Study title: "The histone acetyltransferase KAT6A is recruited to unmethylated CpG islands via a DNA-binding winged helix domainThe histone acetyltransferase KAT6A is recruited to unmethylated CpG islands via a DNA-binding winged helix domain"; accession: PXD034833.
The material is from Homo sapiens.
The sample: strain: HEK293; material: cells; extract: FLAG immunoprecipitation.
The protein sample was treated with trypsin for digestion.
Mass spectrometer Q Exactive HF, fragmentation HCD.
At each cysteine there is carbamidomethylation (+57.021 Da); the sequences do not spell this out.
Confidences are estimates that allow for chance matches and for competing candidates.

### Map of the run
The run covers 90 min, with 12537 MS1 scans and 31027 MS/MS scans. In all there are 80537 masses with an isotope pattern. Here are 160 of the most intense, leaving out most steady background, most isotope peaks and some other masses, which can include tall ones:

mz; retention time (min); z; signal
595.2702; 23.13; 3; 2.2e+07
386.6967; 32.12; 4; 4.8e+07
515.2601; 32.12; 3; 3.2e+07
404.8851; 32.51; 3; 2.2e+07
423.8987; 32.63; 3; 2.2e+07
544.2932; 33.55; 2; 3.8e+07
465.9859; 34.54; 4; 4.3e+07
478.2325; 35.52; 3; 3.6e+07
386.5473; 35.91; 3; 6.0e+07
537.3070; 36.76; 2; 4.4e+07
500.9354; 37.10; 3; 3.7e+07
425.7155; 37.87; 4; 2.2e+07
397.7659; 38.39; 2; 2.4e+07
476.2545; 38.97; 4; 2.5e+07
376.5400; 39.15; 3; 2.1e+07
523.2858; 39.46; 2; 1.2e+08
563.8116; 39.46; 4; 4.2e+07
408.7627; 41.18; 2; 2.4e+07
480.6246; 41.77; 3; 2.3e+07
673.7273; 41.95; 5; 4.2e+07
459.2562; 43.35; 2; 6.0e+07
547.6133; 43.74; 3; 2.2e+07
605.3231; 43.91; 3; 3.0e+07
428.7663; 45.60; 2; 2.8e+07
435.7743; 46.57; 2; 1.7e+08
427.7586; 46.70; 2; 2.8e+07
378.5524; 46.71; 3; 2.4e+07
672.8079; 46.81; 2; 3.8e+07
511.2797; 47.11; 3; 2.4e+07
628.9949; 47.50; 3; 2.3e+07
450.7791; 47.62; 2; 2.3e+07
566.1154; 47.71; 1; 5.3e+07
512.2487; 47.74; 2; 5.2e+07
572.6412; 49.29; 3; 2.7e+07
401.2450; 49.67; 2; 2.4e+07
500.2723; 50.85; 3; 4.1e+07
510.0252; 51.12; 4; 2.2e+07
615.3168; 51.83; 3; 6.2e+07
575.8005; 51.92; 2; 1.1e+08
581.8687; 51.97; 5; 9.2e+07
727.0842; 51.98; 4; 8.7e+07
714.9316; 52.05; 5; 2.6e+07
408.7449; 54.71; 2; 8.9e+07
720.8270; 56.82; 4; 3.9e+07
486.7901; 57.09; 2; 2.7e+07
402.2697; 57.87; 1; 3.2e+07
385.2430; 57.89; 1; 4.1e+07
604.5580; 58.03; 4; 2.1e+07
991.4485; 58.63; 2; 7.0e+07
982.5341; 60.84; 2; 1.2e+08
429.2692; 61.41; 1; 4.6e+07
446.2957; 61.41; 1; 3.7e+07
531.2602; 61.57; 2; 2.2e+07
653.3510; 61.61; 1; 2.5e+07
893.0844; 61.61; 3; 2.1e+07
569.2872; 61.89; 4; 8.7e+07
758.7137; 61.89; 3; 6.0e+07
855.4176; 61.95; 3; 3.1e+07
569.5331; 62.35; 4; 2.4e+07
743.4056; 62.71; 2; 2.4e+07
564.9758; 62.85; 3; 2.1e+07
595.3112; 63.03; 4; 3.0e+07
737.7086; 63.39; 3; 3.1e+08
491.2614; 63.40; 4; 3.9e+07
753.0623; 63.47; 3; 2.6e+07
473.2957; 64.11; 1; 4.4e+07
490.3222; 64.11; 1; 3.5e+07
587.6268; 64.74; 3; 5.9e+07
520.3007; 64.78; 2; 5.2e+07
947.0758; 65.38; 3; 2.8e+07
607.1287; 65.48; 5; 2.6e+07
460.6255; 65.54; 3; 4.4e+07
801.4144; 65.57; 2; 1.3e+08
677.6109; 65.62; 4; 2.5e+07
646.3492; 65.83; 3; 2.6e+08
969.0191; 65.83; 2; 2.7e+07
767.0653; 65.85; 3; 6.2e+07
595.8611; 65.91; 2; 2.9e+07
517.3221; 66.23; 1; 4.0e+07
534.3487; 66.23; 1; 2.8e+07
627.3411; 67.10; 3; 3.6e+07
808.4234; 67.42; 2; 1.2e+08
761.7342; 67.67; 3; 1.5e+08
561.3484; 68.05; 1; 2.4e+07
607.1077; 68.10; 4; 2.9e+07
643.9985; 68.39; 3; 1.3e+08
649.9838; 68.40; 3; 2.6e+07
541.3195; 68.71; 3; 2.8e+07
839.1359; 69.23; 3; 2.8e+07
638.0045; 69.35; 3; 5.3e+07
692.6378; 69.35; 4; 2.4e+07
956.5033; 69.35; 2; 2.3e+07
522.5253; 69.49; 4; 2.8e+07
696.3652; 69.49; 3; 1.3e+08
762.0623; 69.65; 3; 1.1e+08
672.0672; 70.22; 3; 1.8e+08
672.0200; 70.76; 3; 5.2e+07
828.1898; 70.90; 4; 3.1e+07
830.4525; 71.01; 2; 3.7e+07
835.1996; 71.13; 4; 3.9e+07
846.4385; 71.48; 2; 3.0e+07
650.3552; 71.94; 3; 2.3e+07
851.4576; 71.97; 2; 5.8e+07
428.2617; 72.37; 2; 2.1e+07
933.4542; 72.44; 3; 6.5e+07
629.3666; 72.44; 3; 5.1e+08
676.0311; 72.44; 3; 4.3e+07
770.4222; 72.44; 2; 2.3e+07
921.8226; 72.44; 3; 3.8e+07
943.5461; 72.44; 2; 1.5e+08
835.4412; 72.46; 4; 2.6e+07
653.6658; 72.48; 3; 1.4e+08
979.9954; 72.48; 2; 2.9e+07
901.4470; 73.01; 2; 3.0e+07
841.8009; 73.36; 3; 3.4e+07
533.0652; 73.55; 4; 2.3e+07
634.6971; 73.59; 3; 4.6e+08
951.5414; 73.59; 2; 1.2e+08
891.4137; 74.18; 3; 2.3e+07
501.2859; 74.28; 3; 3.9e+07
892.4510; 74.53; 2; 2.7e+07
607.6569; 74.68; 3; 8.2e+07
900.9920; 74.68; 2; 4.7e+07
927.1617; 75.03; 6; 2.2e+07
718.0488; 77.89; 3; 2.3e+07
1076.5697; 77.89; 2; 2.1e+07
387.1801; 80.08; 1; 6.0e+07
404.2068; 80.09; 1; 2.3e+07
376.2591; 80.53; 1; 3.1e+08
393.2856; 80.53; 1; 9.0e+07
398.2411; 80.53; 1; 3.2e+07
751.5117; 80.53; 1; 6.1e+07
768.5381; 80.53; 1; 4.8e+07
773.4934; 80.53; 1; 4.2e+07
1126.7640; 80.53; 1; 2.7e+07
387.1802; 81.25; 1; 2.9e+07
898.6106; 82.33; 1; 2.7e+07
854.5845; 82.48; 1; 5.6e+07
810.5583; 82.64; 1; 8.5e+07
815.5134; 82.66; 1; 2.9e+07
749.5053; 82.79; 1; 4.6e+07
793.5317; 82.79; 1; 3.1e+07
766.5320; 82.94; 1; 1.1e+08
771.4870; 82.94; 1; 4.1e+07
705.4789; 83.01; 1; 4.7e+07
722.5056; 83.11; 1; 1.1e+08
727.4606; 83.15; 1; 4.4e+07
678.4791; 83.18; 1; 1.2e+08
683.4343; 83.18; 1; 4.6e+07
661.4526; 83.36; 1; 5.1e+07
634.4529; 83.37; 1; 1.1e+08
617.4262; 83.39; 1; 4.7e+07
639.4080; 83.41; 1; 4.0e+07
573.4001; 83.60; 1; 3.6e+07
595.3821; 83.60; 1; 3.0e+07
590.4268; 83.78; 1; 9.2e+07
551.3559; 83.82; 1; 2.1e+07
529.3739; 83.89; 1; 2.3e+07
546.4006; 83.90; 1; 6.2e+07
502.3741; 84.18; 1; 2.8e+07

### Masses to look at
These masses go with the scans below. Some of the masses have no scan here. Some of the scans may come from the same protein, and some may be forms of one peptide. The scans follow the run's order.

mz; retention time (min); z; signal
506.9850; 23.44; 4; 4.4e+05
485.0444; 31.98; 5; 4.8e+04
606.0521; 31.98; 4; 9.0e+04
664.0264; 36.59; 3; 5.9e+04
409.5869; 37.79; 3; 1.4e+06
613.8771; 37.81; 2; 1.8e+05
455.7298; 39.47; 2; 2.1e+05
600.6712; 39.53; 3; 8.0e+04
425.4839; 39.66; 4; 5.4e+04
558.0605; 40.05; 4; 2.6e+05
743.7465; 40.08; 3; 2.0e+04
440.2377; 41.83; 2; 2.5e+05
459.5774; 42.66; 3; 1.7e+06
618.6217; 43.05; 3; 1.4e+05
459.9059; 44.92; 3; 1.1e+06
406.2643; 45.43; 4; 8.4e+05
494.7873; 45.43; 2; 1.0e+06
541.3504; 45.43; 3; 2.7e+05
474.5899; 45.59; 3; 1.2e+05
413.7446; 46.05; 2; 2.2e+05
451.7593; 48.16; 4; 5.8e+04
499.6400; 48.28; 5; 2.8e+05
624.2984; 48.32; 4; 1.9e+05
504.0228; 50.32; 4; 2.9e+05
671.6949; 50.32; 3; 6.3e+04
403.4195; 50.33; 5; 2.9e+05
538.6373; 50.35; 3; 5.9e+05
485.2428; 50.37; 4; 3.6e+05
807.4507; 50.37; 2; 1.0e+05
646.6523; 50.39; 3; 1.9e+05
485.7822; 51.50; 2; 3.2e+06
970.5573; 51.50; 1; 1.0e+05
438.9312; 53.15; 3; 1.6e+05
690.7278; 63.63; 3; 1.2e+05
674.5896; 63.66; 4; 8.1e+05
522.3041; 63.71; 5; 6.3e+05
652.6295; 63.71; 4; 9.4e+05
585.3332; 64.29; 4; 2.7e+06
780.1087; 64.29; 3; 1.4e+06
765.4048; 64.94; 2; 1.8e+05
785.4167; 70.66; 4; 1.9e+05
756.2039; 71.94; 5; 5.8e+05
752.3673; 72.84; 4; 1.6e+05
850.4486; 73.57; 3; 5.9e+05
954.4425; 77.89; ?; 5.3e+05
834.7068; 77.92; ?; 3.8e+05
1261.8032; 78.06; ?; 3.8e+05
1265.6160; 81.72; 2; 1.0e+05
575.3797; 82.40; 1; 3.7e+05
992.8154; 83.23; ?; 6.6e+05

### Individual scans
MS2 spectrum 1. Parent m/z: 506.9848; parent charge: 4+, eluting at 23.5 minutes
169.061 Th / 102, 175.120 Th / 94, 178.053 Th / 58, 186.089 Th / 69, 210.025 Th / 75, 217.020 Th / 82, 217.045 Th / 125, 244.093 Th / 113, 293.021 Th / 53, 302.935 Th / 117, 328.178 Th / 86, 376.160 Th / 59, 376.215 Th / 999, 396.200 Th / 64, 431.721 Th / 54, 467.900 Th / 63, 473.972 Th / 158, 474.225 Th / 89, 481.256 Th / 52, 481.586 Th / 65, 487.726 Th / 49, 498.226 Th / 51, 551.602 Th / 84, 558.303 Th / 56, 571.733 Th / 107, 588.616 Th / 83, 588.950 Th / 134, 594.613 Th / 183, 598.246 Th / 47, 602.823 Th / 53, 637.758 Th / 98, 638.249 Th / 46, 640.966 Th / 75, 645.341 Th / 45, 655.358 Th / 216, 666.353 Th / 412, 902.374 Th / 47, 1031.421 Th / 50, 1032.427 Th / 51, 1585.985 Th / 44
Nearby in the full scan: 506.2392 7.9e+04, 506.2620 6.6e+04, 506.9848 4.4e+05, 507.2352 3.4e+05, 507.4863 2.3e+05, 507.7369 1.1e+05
Identified fragments:
376.215,y5++
594.613,y13+++
244.093,b2+
571.733,b9-NH3++
637.758,b10++
175.120,y1+
551.602,y12+++
467.900,y10+++
ID: DQENHYTDRDYRKER
Confidence in the match: probable

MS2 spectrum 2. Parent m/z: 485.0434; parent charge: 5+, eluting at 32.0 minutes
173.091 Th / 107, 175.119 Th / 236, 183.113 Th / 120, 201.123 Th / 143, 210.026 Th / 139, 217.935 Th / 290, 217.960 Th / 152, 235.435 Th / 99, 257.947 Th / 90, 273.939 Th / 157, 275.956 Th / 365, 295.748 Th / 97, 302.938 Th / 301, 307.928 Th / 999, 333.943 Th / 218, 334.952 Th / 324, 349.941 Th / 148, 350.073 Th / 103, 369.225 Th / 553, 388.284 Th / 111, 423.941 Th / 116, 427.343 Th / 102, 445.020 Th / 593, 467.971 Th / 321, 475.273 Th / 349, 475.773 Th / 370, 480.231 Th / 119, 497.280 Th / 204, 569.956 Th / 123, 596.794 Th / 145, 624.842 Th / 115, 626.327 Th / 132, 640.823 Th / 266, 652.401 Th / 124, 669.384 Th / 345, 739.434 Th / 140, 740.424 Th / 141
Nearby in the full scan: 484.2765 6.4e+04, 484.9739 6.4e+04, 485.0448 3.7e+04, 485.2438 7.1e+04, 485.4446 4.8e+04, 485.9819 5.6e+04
Identified fragments:
369.225,y3+
640.823,b13++
175.119,y1+
497.280,y4+
596.794,b12-NH3++
626.327,y5+
480.231,b4+
ID: HRGEKEAAGTTAAAGTGGATEQPPR
Confidence in the match: probable

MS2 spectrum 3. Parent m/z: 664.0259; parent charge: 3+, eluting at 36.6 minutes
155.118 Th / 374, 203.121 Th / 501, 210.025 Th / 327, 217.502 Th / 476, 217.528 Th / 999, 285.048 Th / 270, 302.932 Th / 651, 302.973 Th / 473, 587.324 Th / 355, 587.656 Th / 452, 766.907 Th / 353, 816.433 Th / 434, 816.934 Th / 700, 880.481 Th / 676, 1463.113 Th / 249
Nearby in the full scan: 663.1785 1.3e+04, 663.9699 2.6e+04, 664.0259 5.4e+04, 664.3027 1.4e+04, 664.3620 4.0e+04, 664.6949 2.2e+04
Identified fragments:
816.934,y15++ isotope
880.481,y16++
203.121,a2+
816.433,y15++
587.324,b5+
766.907,y14++
ID: VMKVEDREGPSSSKLVTK
Confidence in the match: uncertain

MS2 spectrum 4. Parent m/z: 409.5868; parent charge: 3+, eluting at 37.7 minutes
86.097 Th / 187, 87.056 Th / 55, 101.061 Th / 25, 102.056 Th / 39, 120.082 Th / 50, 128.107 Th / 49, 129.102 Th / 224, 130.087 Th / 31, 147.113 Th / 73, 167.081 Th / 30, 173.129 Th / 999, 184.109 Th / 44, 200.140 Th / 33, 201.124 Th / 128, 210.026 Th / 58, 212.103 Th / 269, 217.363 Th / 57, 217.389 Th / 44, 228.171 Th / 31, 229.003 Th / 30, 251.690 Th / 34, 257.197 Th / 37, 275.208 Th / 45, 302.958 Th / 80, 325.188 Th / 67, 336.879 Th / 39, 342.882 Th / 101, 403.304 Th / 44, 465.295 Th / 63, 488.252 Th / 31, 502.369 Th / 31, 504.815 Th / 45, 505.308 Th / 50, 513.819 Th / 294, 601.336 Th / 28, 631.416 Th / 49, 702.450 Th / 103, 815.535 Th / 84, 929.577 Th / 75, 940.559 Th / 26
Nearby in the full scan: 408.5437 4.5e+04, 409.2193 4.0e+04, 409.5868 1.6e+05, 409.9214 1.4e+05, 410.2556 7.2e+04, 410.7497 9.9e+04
Identified fragments:
173.129,a2+
513.819,y9++
212.103,int. PN
129.102,y1-H2O+
86.097,Imm-L/I
201.124,b2+
702.450,y6+
342.882,y9+++
815.535,y7+
929.577,y8+
147.113,y1+
325.188,int. IPN
465.295,y8++
87.056,Imm-N
505.308,y9-NH3++
631.416,y5+
275.208,y2+
504.815,y9-H2O++
403.304,y3+
184.109,int. PN-CO
102.056,Imm-E
257.197,y2-H2O+
251.690,y4++
130.087,y1-NH3+
502.369,y4+
228.171,int. VK
ID: SIPNLAEVKKK
Confidence in the match: secure

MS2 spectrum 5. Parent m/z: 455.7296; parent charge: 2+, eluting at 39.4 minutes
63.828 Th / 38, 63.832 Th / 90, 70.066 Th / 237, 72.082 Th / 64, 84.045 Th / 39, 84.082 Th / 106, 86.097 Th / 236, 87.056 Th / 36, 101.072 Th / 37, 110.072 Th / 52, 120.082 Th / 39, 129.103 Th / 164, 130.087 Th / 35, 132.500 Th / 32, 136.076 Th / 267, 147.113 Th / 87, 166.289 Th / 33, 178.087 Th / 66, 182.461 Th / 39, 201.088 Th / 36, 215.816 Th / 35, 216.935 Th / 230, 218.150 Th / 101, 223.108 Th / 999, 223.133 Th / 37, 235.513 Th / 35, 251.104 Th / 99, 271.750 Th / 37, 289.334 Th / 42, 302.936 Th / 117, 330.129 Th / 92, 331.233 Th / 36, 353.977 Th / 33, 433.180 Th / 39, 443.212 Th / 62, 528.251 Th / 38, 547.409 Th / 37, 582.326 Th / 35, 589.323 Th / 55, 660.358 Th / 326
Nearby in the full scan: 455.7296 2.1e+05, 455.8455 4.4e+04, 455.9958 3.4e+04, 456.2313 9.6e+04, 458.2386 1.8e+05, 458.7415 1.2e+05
Identified fragments:
223.108,a2+
660.358,y6+
136.076,Imm-Y
86.097,Imm-L/I
129.103,y1-H2O+
84.082,Imm-K-NH3
218.150,y2+
251.104,b2+
330.129,int. AEE
147.113,y1+
443.212,int. AEEL
589.323,y5+
84.045,Imm-E-H2O
201.088,int. AE
331.233,y3+
130.087,y1-NH3+
ID: SYAEELAK
Confidence in the match: secure

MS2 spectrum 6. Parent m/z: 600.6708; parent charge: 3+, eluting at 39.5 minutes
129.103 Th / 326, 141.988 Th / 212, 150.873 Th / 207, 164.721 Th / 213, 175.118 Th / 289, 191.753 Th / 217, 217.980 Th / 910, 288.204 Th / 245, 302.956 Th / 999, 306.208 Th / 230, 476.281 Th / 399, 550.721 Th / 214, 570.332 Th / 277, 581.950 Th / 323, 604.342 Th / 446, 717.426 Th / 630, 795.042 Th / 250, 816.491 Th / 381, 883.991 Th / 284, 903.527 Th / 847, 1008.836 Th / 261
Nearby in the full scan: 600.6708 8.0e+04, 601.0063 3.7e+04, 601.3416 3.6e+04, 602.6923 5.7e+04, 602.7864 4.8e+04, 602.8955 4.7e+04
Identified fragments:
903.527,y8+
717.426,y6+
604.342,y5+
476.281,y4+
816.491,y7+
175.118,y1+
570.332,b5+
ID: EKKPSNNVSVIQVTTR
Confidence in the match: probable

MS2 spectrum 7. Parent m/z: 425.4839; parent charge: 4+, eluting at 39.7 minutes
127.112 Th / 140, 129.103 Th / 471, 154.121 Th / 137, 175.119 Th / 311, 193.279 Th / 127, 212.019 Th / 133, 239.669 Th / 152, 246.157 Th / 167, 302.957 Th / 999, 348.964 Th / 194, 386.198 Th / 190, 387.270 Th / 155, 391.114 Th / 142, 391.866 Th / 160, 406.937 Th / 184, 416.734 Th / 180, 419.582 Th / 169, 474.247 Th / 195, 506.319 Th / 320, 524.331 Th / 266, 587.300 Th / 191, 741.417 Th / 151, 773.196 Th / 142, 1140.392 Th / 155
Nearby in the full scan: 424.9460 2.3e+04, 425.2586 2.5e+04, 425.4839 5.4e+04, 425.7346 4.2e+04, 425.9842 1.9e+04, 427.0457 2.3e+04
Identified fragments:
175.119,y1+
474.247,y8++
587.300,y10++
416.734,y7++
246.157,y2+
391.866,y10+++
ID: KIVANPEDTRSLEAR
Confidence in the match: probable

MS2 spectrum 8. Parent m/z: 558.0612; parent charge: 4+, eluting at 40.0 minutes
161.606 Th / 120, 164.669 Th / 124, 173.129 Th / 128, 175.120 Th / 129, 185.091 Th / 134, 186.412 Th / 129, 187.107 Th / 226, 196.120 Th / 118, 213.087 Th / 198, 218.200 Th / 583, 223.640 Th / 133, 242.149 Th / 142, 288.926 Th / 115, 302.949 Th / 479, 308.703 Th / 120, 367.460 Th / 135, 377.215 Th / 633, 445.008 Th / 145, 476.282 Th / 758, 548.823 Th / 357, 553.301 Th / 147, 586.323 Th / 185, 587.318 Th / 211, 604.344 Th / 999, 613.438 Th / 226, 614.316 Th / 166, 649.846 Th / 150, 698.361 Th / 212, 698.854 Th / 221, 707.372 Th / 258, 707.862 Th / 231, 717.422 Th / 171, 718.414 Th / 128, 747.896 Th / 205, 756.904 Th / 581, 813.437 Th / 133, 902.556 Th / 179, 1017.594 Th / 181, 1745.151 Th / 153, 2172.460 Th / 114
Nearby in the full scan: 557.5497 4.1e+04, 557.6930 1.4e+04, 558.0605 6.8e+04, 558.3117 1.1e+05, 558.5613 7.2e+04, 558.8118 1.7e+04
Compared with scan 6, the neutral mass is about 429.23 Da heavier. Shared peaks include scan 6's y1+, y4+, y5+ and y6+.
Identified fragments:
604.344,y5+
476.282,y4+
377.215,y3+
756.904,b14++
707.372,b13++
187.107,a2+
698.854,b13-NH3++
698.361,b13-H2O++
587.318,y5-NH3+
747.896,b14-H2O++
586.323,y5-H2O+
717.422,y6+
614.316,b11++
242.149,int. IQ
185.091,int. PS
813.437,b15++
175.120,y1+
ID: DVSKEKKPSNNVSVIQVTTR
Confidence in the match: probable

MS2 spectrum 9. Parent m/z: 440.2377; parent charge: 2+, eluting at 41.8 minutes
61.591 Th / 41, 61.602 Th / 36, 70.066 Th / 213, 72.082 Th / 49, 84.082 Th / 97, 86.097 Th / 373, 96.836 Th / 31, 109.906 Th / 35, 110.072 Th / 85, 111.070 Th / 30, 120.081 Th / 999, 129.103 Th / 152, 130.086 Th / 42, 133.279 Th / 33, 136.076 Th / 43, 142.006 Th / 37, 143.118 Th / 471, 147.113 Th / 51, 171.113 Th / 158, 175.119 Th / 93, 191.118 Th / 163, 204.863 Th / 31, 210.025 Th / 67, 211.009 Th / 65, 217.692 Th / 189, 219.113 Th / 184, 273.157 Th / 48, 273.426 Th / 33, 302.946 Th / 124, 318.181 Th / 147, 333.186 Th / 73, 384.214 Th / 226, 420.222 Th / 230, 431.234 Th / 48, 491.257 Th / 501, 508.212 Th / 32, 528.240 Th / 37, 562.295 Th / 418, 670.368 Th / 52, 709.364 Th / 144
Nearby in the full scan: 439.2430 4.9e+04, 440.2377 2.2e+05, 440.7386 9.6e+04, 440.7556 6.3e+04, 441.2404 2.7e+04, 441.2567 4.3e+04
Identified fragments:
120.081,Imm-F
491.257,y5+
143.118,a2+
562.295,y6+
86.097,Imm-L/I
420.222,y4+
219.113,int. FA
191.118,int. FA-CO
171.113,b2+
318.181,b3+
709.364,y7+
175.119,y1+
333.186,y3+
431.234,parent-H2O++
ID: GLFAASGTR
Confidence in the match: secure

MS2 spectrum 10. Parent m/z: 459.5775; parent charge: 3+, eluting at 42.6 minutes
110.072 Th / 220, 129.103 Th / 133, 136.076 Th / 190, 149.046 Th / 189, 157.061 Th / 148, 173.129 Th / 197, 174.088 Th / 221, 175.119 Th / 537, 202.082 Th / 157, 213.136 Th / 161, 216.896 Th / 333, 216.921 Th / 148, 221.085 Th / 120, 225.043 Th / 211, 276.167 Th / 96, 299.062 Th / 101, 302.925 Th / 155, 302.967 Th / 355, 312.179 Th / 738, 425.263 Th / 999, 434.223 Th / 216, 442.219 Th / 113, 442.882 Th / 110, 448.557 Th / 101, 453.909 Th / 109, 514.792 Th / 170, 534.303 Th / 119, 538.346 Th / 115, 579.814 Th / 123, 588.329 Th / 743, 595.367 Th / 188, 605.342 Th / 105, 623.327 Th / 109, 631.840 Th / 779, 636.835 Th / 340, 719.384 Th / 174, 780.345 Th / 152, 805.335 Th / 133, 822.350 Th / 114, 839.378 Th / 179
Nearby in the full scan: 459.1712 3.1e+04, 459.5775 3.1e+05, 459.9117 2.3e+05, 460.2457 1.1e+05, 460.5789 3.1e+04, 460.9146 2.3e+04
Identified fragments:
425.263,y3+
631.840,y10++
588.329,y9++
312.179,y2+
175.119,y1+
174.088,a2+
110.072,Imm-H
136.076,Imm-Y
595.367,y5+
839.378,b7+
514.792,y8++
213.136,y3++
202.082,b2+
579.814,y9-NH3++
538.346,y4+
822.350,b7-NH3+
623.327,y10-NH3++
453.909,parent-NH3+++
ID: NSFRYNGLIHR
Confidence in the match: secure

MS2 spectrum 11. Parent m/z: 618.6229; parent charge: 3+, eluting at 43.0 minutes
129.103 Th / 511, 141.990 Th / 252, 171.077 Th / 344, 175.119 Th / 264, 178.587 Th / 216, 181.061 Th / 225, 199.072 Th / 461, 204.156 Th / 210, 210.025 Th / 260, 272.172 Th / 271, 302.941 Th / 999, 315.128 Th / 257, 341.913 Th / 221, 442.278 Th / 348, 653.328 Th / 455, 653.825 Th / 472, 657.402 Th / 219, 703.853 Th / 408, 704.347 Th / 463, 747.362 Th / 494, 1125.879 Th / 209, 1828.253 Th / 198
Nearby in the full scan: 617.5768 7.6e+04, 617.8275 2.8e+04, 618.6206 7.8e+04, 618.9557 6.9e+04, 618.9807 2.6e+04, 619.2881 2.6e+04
Identified fragments:
747.362,y14++
653.825,y12++ isotope
199.072,b2-H2O+
653.328,y12++
703.853,y13++
442.278,y4+
175.119,y1+
657.402,y6+
ID: ESGSSTAEEGDFSKGPIR
Confidence in the match: probable

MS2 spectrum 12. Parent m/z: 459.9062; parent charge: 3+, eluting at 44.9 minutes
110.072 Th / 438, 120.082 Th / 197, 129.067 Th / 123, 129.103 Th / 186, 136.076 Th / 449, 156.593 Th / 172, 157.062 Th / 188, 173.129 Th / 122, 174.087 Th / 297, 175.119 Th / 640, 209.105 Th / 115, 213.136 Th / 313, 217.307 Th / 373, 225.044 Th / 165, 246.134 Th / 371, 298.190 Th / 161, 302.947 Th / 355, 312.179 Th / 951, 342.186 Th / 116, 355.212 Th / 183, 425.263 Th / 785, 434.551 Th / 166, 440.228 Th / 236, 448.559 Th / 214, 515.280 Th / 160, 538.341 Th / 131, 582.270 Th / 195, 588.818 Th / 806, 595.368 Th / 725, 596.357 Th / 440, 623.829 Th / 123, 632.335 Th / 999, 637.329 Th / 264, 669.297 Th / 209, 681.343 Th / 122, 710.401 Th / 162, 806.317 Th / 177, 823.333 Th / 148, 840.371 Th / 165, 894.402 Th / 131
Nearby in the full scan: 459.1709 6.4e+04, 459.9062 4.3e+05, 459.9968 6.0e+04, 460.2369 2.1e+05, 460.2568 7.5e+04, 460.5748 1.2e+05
Compared with scan 10, the neutral mass is about 0.99 Da heavier. The peaks in common include that scan's y1+, y2+, y3+, y3++, y4+ and y5+. Moved by the same mass, divided by the ion's charge: scan 10's b7+ to 840.371, y8++ to 515.280, y9++ to 588.818, y10++ to 632.335.
Identified fragments:
632.335,y10++
312.179,y2+
588.818,y9++
425.263,y3+
595.368,y5+
175.119,y1+
136.076,Imm-Y
110.072,Imm-H
213.136,y3++
174.087,a2+
120.082,Imm-F
582.270,int. FRYN[+0.9840]
156.593,y2++
840.371,b7+
710.401,y6+
298.190,y5++
515.280,y8++
823.333,b7-NH3+
538.341,y4+
623.829,y10-NH3++
ID: NSFRYN[+0.9840]GLIHR
Confidence in the match: probable

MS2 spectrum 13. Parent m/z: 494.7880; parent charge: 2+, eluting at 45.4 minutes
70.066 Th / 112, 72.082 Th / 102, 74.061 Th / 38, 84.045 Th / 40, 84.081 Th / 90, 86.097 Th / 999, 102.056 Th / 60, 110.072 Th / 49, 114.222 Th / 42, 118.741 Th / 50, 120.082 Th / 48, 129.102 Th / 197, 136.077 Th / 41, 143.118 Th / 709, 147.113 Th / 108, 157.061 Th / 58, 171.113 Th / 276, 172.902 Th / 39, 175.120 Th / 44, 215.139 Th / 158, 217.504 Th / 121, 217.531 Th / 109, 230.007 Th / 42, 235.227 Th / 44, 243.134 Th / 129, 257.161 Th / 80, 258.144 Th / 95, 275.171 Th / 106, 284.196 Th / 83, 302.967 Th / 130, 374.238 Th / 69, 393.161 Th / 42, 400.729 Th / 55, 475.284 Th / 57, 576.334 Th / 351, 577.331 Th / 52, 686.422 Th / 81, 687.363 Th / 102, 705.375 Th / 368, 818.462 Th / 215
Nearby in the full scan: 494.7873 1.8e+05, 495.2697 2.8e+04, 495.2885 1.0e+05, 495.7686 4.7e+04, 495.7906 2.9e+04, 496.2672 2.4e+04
Identified fragments:
86.097,Imm-L/I
143.118,a2+
705.375,y6+
576.334,y5+
171.113,b2+
818.462,y7+
129.102,y1-H2O+
215.139,int. LE-CO
243.134,int. LE
147.113,y1+
275.171,y2+
687.363,y6-H2O+
72.082,Imm-V
258.144,y2-NH3+
84.081,Imm-K-NH3
284.196,b3+
257.161,y2-H2O+
374.238,y3+
102.056,Imm-E
475.284,y4+
400.729,y7-H2O++
84.045,Imm-E-H2O
74.061,Imm-T
ID: GLLETTVQK
Confidence in the match: secure

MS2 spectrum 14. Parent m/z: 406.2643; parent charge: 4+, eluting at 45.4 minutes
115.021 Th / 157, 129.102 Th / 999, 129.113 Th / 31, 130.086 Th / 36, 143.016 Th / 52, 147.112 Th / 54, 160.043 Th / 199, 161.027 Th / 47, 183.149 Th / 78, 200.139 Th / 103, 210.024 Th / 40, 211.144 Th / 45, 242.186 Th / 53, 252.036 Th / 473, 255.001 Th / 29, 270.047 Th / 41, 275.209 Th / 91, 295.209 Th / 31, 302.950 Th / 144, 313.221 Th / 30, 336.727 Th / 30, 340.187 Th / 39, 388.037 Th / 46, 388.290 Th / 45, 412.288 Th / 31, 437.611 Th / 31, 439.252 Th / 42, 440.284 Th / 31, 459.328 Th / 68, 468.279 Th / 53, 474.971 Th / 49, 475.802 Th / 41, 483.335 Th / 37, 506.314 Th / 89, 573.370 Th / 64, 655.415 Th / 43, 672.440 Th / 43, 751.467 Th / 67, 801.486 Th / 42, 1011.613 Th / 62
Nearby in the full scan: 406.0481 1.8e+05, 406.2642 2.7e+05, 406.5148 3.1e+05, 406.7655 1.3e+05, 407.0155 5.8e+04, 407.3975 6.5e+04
Identified fragments:
129.102,y1-H2O+
200.139,b2+
275.209,y2+
506.314,y9++
459.328,y4+
573.370,y5+
1011.613,y9+
147.112,y1+
468.279,int. KPLE
474.971,y13+++
388.290,y3+
655.415,y12++
672.440,y6+
439.252,int. PLEV
801.486,y7+
475.802,b9++
340.187,int. PLE
483.335,b5+
130.086,y1-NH3+
295.209,b3-H2O+
412.288,int. KLGL
336.727,y6++
313.221,b3+
ID: AKLGLKPLEVNAIKK
Confidence in the match: secure

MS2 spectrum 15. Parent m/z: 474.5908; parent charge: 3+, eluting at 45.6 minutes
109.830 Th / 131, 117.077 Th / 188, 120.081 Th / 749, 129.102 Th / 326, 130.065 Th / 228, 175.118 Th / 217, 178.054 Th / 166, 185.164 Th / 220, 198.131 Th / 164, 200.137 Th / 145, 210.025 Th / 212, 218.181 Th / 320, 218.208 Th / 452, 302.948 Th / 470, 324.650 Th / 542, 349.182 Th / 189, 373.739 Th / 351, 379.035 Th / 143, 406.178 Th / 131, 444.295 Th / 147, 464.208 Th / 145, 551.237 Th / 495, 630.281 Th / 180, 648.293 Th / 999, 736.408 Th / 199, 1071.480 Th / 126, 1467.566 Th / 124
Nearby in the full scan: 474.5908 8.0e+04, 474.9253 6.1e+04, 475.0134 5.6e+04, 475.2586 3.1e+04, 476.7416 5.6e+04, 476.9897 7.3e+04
Identified fragments:
648.293,y6+
120.081,Imm-F
324.650,y6++
551.237,y5+
129.102,b2++
175.118,y1+
349.182,y3+
630.281,y6-H2O+
464.208,y4+
ID: KKLWAFPSDSSR
Confidence in the match: secure

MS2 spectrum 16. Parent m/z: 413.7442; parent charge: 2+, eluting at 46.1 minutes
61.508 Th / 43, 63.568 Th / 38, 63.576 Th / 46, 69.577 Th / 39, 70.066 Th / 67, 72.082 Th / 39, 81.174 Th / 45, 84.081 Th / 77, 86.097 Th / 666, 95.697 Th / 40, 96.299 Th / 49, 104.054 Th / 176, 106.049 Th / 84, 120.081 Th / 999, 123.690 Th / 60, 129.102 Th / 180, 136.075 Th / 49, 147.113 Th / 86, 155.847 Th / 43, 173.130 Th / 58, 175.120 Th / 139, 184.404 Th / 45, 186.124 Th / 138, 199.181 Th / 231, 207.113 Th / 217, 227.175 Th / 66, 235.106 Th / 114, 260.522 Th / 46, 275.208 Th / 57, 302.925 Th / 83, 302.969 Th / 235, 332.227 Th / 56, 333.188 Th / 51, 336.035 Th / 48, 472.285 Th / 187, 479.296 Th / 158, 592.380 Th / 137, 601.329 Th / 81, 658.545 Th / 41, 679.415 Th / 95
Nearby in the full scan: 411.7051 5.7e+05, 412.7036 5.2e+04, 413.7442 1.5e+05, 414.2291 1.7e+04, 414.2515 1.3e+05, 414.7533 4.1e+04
Identified fragments:
120.081,Imm-F
86.097,Imm-L/I
207.113,a2+
129.102,y1-H2O+
479.296,y4+
186.124,int. GK
592.380,y5+
235.106,b2+
679.415,y6+
147.113,y1+
84.081,Imm-K-NH3
275.208,y2+
332.227,y3+
ID: FSLFGKK
Confidence in the match: secure

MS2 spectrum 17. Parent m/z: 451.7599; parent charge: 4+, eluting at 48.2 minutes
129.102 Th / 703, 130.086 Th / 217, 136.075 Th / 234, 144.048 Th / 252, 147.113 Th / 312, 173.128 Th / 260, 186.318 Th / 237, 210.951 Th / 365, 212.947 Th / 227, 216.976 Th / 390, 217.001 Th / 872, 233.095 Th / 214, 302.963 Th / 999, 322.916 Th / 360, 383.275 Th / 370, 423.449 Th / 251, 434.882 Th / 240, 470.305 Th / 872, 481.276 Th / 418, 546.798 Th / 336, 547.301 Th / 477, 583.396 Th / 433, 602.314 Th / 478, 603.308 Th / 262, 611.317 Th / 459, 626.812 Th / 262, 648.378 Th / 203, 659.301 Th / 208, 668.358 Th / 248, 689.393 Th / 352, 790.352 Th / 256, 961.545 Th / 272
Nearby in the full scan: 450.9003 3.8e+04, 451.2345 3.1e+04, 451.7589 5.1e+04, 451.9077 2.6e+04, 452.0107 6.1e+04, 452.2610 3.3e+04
Identified fragments:
470.305,b4+
129.102,y1-H2O+
602.314,y10-H2O++
611.317,y10++
583.396,b5+
481.276,y8++
383.275,b3+
546.798,y9++
147.113,y1+
961.545,y8+
130.086,y1-NH3+
648.378,y5+
ID: RLLSLEMANKKEMLK
Confidence in the match: secure

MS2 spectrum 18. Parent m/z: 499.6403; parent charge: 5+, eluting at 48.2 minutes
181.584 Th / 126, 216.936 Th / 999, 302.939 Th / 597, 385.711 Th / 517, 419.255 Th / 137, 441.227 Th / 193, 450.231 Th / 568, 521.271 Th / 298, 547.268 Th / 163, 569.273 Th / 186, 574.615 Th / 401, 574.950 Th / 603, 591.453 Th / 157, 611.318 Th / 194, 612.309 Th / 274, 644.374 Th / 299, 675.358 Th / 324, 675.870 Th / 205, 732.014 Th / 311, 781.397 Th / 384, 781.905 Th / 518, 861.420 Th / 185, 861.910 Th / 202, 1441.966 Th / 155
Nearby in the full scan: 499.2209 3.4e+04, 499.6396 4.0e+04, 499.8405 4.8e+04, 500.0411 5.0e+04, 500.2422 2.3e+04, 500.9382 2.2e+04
Identified fragments:
574.950,y14+++ isotope
781.905,y13++ isotope
574.615,y14+++
781.397,y13++
675.358,y11++
521.271,y13+++
612.309,y15+++
611.318,y10++
861.420,y14++
547.268,y9++
ID: VSDGDWICPDKKCGNVNFARR
Confidence in the match: probable

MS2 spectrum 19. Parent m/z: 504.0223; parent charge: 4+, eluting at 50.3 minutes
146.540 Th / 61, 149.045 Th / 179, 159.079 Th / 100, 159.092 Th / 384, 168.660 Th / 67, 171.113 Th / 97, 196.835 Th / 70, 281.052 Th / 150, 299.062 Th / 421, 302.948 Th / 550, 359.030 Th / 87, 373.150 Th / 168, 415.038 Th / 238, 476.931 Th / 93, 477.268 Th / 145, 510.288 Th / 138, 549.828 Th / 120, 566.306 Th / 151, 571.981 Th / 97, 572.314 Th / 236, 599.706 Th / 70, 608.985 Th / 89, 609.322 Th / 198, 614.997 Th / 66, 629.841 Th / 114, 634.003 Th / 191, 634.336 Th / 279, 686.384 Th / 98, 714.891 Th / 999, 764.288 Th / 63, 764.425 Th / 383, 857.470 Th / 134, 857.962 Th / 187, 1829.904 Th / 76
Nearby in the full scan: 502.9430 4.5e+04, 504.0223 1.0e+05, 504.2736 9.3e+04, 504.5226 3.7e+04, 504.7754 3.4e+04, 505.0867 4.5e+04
Identified fragments:
714.891,y12++
159.092,Imm-W
764.425,y13++
634.336,y16+++ isotope
634.003,y16+++
373.150,int. GEW
477.268,y8-NH3++
857.470,y7+
549.828,y9++
629.841,y10++
686.384,y11++
171.113,b2+
571.981,y14+++
476.931,y12+++
614.997,y15+++
ID: LGEWVGLCKIDREGKPR
Confidence in the match: secure

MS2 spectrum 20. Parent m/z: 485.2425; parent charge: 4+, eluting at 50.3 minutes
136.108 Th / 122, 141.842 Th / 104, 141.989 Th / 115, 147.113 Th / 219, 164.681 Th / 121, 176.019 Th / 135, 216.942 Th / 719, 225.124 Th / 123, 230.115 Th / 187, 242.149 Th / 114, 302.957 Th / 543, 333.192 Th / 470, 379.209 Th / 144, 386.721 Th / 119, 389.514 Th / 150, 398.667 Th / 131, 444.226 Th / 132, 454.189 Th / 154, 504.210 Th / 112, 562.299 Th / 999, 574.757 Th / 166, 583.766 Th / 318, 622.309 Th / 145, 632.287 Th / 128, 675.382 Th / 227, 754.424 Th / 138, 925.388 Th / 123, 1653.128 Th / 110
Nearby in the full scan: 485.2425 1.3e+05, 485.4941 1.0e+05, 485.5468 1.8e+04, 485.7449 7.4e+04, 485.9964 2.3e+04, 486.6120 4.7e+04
Identified fragments:
562.299,y4+
333.192,y2+
583.766,b10++
675.382,y5+
147.113,y1+
230.115,int. TQ
574.757,b10-H2O++
389.514,b10+++
622.309,b5+
379.209,b3+
754.424,y6-H2O+
444.226,y3-NH3+
632.287,b11++
225.124,b2-NH3+
386.721,y6++
242.149,b2+
ID: IQHGWKDGDEPLTQWK
Confidence in the match: secure

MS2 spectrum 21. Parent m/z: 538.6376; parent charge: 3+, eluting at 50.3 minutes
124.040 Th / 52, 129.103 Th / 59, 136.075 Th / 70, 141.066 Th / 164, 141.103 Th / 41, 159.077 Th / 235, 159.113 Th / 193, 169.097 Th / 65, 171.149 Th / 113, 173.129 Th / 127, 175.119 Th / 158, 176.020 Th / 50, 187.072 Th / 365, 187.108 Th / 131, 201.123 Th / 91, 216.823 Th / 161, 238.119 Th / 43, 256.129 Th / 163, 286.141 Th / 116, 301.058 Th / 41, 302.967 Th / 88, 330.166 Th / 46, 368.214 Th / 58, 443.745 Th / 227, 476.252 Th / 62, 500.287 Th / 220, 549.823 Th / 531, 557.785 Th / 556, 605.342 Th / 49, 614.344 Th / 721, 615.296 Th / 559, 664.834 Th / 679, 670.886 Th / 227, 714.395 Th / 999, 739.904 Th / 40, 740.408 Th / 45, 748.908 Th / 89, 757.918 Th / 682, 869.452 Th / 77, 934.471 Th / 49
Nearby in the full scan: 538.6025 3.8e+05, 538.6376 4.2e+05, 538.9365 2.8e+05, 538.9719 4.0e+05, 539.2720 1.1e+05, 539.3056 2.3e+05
Identified fragments:
714.395,y13++
614.344,y11++
757.918,y14++
549.823,y10++
159.077,int. AS
443.745,y8++
670.886,y12++
500.287,y9++
159.113,a2+
141.066,int. AS-H2O
256.129,b3-H2O+
175.119,y1+
187.108,b2+
173.129,int. SL-CO
201.123,int. SL
748.908,y14-H2O++
869.452,y8-NH3+
169.097,b2-H2O+
605.342,y11-H2O++
330.166,int. SLE
ID: VSSLEVLPNRVASSR
Confidence in the match: secure

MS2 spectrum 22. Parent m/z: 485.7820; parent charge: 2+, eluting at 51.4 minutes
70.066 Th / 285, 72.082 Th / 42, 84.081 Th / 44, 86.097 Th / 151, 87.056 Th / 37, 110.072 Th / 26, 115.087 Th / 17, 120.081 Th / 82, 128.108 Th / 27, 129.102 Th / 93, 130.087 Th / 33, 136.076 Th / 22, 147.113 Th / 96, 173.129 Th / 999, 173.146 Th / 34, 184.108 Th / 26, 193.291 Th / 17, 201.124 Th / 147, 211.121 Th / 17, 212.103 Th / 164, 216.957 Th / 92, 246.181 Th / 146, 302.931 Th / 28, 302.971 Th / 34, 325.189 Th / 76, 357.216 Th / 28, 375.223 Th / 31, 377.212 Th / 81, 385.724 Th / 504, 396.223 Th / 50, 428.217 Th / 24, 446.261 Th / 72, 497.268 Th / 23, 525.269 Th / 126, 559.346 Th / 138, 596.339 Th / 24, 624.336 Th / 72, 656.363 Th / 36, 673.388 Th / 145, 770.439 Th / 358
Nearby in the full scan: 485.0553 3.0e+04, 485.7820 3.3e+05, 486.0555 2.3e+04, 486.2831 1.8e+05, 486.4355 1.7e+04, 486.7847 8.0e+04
Relative to scan 4, the neutral mass is about 256.19 Da lighter. Shared peaks include that scan's b2+ and y1+. Shifted by that mass: scan 4's y4+ to 246.181 (y2+ here), y5+ to 375.223 (y3+ here), y6+ to 446.261 (y4+ here), y7+ to 559.346 (y5+ here), y8+ to 673.388 (y6+ here).
Identified fragments:
173.129,a2+
385.724,y7++
770.439,y7+
70.066,Imm-P
212.103,int. PN
86.097,Imm-L/I
201.124,b2+
246.181,y2+
673.388,y6+
559.346,y5+
525.269,int. PNLAE
147.113,y1+
129.102,y1-H2O+
377.212,y7-NH3++
325.189,int. IPN
446.261,y4+
624.336,int. PNLAEV
396.223,int. PNLA
84.081,Imm-K-NH3
72.082,Imm-V
87.056,Imm-N
656.363,y6-NH3+
130.087,y1-NH3+
375.223,y3+
357.216,y3-H2O+
184.108,int. PN-CO
596.339,b6+
428.217,int. NLAE
ID: SIPNLAEVK
Confidence in the match: secure

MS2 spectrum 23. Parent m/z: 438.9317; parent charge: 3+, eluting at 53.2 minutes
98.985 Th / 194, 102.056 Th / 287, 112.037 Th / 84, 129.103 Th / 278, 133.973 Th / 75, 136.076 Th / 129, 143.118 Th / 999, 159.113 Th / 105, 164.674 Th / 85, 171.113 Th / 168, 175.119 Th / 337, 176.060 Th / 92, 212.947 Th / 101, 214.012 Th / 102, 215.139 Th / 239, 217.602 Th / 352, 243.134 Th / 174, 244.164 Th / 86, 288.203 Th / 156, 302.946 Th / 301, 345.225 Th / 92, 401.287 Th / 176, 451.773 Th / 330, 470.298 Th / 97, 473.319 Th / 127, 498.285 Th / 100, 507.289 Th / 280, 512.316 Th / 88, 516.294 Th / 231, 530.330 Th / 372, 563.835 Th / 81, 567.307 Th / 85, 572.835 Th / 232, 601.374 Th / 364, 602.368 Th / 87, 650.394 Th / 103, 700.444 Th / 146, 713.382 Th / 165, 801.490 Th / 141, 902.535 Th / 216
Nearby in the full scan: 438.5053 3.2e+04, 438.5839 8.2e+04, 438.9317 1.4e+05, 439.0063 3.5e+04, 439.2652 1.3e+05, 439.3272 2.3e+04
Against scan 13, the neutral mass is about 326.21 Da heavier. Shared peaks include that scan's b2+. Shifted by that mass: scan 13's y1+ to 473.319 (y4+ here), y2+ to 601.374 (y5+ here), y3+ to 700.444 (y6+ here), y4+ to 801.490 (y7+ here), y5+ to 902.535 (y8+ here).
Identified fragments:
143.118,a2+
601.374,y5+
175.119,y1+
451.773,y8++
102.056,Imm-E
507.289,y9-H2O++
215.139,int. LE-CO
572.835,y10++
516.294,y9++
902.535,y8+
243.134,int. LE
171.113,b2+
700.444,y6+
801.490,y7+
473.319,y4+
345.225,y3+
563.835,y10-H2O++
ID: GLLETTVQKVAR
Confidence in the match: secure

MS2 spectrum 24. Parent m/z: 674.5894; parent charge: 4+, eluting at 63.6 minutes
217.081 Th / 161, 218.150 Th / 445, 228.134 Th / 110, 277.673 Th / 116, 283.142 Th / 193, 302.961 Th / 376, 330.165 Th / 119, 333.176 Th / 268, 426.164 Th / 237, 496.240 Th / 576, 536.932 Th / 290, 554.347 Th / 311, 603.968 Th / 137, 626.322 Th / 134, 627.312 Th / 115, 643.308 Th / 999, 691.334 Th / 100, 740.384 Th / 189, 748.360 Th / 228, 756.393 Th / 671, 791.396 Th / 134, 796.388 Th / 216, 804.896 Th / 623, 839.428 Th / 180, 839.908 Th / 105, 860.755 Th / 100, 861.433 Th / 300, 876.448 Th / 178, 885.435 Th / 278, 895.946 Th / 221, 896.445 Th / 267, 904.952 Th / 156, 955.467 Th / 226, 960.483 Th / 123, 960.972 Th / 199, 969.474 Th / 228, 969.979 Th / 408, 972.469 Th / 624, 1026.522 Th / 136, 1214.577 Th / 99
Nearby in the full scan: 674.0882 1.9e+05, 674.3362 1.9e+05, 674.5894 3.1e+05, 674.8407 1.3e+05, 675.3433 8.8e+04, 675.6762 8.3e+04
Identified fragments:
643.308,y5+
496.240,y4+
218.150,y2+
969.979,y15++
333.176,y3+
896.445,y14++
426.164,int. FYD
960.972,y15-H2O++
ID: VAATEREFGNYLFRQNRFYDAK
Confidence in the match: probable

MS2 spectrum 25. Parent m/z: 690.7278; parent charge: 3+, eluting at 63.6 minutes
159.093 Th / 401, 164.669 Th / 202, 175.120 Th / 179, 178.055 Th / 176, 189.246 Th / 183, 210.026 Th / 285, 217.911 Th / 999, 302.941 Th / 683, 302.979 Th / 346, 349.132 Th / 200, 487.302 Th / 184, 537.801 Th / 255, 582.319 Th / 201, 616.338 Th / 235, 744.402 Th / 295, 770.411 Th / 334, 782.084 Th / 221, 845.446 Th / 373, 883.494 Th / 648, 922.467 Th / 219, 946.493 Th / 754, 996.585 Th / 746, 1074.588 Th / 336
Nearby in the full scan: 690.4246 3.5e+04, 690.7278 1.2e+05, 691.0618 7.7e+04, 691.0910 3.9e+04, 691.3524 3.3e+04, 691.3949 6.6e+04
Identified fragments:
946.493,y8+
996.585,b9+
883.494,b8+
845.446,y7+
1074.588,y9+
770.411,b7+
744.402,y6+
537.801,y9++
616.338,y5+
487.302,y4+
175.120,y1+
ID: AATRLQELLKTTQEQLAR
Confidence in the match: secure

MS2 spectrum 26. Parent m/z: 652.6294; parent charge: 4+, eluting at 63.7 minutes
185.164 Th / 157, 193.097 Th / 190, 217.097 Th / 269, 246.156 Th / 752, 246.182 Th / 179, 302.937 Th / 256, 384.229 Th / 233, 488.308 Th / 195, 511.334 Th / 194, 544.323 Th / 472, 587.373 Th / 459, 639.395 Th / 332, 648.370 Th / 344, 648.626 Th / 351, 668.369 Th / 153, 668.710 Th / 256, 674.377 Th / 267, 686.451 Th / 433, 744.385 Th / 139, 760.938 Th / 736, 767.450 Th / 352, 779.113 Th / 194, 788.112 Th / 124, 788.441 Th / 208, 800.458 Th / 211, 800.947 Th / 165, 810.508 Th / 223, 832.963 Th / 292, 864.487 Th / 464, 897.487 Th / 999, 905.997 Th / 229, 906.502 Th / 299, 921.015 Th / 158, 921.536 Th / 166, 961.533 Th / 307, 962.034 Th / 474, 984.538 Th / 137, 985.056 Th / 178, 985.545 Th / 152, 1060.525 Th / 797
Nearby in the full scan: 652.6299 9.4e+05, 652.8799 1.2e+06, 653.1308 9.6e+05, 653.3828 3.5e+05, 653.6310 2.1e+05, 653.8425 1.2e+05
Identified fragments:
897.487,b15++
760.938,b12++
962.034,b16++ isotope
544.323,y10++
864.487,y15++
587.373,y5+
686.451,y6+
767.450,b6+
648.626,parent-NH3++++ isotope
648.370,parent-NH3++++
639.395,b5+
961.533,b16++
832.963,b14++
674.377,b17+++
384.229,b6++
800.458,y14++
788.441,b20+++ isotope
488.308,y4+
511.334,b4+
246.182,y2+
985.056,y17++
788.112,b20+++
ID: LRQLQQLQQLRDSGEKVVEIVK
Confidence in the match: secure

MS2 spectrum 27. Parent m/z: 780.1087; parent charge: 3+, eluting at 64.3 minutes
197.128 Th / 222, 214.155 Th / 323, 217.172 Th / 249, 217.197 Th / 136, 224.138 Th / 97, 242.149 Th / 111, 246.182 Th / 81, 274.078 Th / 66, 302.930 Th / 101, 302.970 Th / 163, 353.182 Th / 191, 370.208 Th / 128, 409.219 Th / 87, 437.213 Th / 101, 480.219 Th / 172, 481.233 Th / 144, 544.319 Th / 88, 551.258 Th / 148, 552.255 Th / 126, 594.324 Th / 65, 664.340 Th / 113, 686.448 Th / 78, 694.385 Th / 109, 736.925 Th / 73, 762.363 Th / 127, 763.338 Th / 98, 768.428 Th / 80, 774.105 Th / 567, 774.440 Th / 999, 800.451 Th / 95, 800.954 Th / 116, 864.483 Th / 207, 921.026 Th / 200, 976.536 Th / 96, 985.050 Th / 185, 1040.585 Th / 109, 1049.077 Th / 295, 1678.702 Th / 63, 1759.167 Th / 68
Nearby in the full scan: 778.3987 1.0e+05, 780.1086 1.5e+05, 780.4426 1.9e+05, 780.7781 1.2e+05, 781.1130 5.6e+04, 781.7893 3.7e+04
Against scan 26, this peptide measures about 269.18 Da lighter. The peaks in common include scan 26's y2+, y6+, y10++, y14++, y15++ and y17++. Shifted by that mass: that scan's b4+ to 242.149 (b2+ here), b5+ to 370.208 (b3+ here).
Identified fragments:
774.440,parent-NH3+++
774.105,parent-H2O+++
214.155,a2+
1049.077,y18++
864.483,y15++
921.026,y16++
353.182,b3-NH3+
985.050,y17++
481.233,b4-NH3+
370.208,b3+
800.954,y14++ isotope
242.149,b2+
1040.585,y18-NH3++
224.138,b2-H2O+
976.536,y17-NH3++
800.451,y14++
544.319,y10++
246.182,y2+
686.448,y6+
594.324,b5-NH3+
ID: QLQQLQQLRDSGEKVVEIVK
Confidence in the match: probable

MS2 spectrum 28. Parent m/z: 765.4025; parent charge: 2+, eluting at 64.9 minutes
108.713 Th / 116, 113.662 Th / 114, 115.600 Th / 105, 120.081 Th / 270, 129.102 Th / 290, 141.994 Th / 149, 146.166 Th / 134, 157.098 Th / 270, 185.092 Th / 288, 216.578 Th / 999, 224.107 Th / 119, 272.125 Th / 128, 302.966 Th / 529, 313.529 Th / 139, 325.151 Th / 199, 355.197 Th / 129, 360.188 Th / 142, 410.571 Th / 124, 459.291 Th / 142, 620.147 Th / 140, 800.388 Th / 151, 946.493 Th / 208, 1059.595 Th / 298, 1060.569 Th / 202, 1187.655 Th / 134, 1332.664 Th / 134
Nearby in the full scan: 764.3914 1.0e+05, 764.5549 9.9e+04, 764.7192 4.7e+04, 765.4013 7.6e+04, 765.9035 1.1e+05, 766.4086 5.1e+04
Identified fragments:
1059.595,y9+
129.102,y1-H2O+
185.092,b2+
157.098,a2+
946.493,y8+
325.151,b4-H2O+
459.291,y4+
1187.655,y10+
272.125,b3+
ID: SPSAQLMEQVAQLK
Confidence in the match: probable

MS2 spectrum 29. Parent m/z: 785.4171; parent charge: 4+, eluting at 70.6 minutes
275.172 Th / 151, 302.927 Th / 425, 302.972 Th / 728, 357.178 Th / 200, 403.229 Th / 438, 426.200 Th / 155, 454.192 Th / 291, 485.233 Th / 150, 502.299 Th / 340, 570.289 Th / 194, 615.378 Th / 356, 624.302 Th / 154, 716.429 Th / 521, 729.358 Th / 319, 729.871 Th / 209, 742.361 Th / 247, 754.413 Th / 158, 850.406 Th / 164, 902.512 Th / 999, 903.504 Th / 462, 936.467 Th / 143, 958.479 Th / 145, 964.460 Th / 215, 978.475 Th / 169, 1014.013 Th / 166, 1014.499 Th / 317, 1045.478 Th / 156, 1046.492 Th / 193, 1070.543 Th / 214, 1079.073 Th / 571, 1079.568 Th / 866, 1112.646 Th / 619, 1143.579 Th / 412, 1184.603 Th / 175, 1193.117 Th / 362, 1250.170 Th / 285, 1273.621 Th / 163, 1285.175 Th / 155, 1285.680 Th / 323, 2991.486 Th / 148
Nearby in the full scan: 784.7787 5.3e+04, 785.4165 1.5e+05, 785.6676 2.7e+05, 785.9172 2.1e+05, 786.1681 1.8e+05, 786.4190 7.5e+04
Identified fragments:
902.512,y9+
1079.568,b11+
1112.646,y11+
1079.073,y19++
716.429,y8+
403.229,y5+
1143.579,y20++
1193.117,y21++
615.378,y7+
502.299,y6+
1285.680,y23++ isotope
454.192,b5-NH3+
1070.543,y19-NH3++
357.178,b4+
570.289,b6+
1184.603,y21-NH3++
1014.013,b18++
754.413,b8+
1285.175,y23++
624.302,b7-NH3+
275.172,y3+
ID: VGAENVAIVEPSERHFYQPIWTLVGAGAK
Confidence in the match: probable

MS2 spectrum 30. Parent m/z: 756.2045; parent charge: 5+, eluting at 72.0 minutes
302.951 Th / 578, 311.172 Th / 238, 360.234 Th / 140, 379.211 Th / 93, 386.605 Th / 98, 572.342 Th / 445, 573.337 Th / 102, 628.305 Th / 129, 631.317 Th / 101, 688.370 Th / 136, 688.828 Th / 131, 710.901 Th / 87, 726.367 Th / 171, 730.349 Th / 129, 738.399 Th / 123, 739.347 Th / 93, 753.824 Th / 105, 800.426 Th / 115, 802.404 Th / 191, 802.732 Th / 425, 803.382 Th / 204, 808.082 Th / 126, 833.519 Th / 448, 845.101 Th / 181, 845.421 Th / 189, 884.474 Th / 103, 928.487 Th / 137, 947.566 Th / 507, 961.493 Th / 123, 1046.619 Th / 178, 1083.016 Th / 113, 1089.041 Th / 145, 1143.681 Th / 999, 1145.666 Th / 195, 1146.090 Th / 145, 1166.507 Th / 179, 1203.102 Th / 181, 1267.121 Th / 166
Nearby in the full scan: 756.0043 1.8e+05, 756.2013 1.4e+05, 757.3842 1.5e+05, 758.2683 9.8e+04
Identified fragments:
1143.681,y10+
947.566,y8+
833.519,y7+
572.342,y10++
802.732,b21+++ isotope
311.172,int. PVN
803.382,b14++
802.404,b21+++
845.101,b22+++
1203.102,b21++
1166.507,b10+
1046.619,y9+
726.367,b19+++
1267.121,b22++
1089.041,b19++
688.828,b12++
730.349,b13-H2O++
739.347,b13++
379.211,b3+
ID: IQHGWKDGDEPLTQWKGTVLDQVPVNPSLYLIK isolated at M+2
Confidence in the match: probable

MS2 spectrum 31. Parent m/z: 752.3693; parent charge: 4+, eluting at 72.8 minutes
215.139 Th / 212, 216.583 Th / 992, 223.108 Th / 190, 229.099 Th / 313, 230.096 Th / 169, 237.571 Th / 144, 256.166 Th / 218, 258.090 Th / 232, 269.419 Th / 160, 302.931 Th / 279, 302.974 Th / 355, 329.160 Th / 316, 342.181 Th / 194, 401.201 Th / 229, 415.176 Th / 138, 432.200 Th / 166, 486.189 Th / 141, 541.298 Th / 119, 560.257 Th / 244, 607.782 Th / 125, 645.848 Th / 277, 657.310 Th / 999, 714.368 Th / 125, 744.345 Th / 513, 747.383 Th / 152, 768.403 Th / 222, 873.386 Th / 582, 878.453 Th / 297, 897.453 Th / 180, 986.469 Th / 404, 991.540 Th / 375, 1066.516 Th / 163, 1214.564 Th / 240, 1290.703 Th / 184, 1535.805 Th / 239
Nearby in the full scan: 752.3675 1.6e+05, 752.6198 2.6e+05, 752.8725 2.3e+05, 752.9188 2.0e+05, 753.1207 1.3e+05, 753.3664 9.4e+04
Identified fragments:
657.310,y6+
873.386,y8+
744.345,y7+
986.469,y9+
329.160,y6++
229.099,int. PM
560.257,y5+
1214.564,y11+
1535.805,b16+
258.090,int. PC
768.403,b16++
256.166,b3+
215.139,int. TL
342.181,int. PML
230.096,int. PC-CO
432.200,y3+
415.176,y3-NH3+
607.782,y11++
541.298,b6+
ID: ALAEGVSASLHTLLGDPCPMLESPGAPCR
Confidence in the match: probable

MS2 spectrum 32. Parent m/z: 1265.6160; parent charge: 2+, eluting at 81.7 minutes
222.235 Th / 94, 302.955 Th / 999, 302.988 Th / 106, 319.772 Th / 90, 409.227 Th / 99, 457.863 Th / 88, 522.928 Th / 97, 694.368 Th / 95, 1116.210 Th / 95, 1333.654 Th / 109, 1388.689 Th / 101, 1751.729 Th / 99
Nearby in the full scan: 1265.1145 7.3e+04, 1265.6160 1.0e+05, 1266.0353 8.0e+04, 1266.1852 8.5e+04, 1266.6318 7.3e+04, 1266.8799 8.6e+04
Identified fragments:
409.227,b4+
694.368,b6+
ID: HGTIERTSNGQHFHLTSTFTMK
Confidence in the match: uncertain

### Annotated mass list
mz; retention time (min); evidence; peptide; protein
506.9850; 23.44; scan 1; DQENHYTDRDYRKER; NSRP1
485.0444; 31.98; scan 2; HRGEKEAAGTTAAAGTGGATEQPPR; SART1
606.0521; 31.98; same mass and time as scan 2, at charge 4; HRGEKEAAGTTAAAGTGGATEQPPR; SART1
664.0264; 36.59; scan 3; VMKVEDREGPSSSKLVTK (uncertain); HDAC6, if the peptide is right
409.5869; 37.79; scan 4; SIPNLAEVKKK; HDAC6
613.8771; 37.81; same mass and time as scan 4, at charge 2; SIPNLAEVKKK; HDAC6
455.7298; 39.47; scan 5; SYAEELAK; HSD17B12
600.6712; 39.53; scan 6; EKKPSNNVSVIQVTTR; REST
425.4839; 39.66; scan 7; KIVANPEDTRSLEAR; MRPS15
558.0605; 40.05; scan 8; DVSKEKKPSNNVSVIQVTTR; REST
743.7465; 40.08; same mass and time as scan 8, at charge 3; DVSKEKKPSNNVSVIQVTTR; REST
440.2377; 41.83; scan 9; GLFAASGTR; RLIM
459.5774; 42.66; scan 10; NSFRYNGLIHR; RPL28
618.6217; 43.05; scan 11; ESGSSTAEEGDFSKGPIR; REST
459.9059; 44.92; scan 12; NSFRYN[+0.9840]GLIHR; RPL28
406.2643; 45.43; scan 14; AKLGLKPLEVNAIKK; SART1
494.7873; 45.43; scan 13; GLLETTVQK; SART1
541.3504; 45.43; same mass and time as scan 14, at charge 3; AKLGLKPLEVNAIKK; SART1
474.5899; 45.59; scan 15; KKLWAFPSDSSR; BBX
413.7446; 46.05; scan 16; FSLFGKK; SPTBN1
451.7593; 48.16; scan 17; RLLSLEMANKKEMLK; MRPS15
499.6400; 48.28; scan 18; VSDGDWICPDKKCGNVNFARR; ZRANB2
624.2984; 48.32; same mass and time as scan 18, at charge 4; VSDGDWICPDKKCGNVNFARR; ZRANB2
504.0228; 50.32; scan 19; LGEWVGLCKIDREGKPR; RPS12
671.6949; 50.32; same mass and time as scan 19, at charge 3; LGEWVGLCKIDREGKPR; RPS12
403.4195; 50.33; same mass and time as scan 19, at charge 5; LGEWVGLCKIDREGKPR; RPS12
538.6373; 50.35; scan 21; VSSLEVLPNRVASSR; SPIN3
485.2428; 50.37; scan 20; IQHGWKDGDEPLTQWK; SPIN3
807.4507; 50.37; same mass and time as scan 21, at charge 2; VSSLEVLPNRVASSR; SPIN3
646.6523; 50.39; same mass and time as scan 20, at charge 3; IQHGWKDGDEPLTQWK; SPIN3
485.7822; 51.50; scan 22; SIPNLAEVK; HDAC6
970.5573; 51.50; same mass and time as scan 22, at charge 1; SIPNLAEVK; HDAC6
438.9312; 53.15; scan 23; GLLETTVQKVAR; SART1
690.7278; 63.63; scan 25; AATRLQELLKTTQEQLAR; RRBP1
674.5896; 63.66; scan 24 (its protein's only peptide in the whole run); VAATEREFGNYLFRQNRFYDAK; FKBP6 (rests on one peptide)
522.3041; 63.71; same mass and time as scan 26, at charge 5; LRQLQQLQQLRDSGEKVVEIVK; SART1
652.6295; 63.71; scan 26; LRQLQQLQQLRDSGEKVVEIVK; SART1
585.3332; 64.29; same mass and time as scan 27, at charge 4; QLQQLQQLRDSGEKVVEIVK; SART1
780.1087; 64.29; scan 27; QLQQLQQLRDSGEKVVEIVK; SART1
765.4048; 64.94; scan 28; SPSAQLMEQVAQLK; DCTN1
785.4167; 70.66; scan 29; VGAENVAIVEPSERHFYQPIWTLVGAGAK; SQOR
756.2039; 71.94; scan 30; IQHGWKDGDEPLTQWKGTVLDQVPVNPSLYLIK isolated at M+2; SPIN3
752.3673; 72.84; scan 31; ALAEGVSASLHTLLGDPCPMLESPGAPCR; HDAC6
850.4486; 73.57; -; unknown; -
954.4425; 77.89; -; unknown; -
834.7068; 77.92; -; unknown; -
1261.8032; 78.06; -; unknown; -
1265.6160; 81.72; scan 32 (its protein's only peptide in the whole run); HGTIERTSNGQHFHLTSTFTMK (only a guess); FRAS1, if the peptide is right (rests on one peptide)
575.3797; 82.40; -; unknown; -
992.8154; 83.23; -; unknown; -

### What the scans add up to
- Scans 2, 13, 14, 23, 26 and 27: 6 peptides of U4/U6.U5 tri-snRNP-associated protein 1 (SART1, O43290). These scans cover residues 7-31, 128-142, 509-530 and 649-660 of its 800 residues.
- Scans 4, 22 and 31: 3 peptides of Protein deacetylase HDAC6 (HDAC6, Q9UBN7). These scans cover residues 43-53 and 390-418 of its 1215 residues. Scan 3 may belong here too.
- Scans 6, 8 and 11: 3 peptides of RE1-silencing transcription factor (REST, Q13127). These scans cover residues 200-217 and 472-491 of its 1097 residues.
- Scans 7 and 17: 2 peptides of Small ribosomal subunit protein uS15m (MRPS15, P82914). These scans cover residues 91-105 and 114-128 of its 257 residues.
- Scans 20, 21 and 30: 3 peptides of Spindlin-3 (SPIN3, Q5JUX0). These scans cover residues 54-86 and 104-118 of its 258 residues.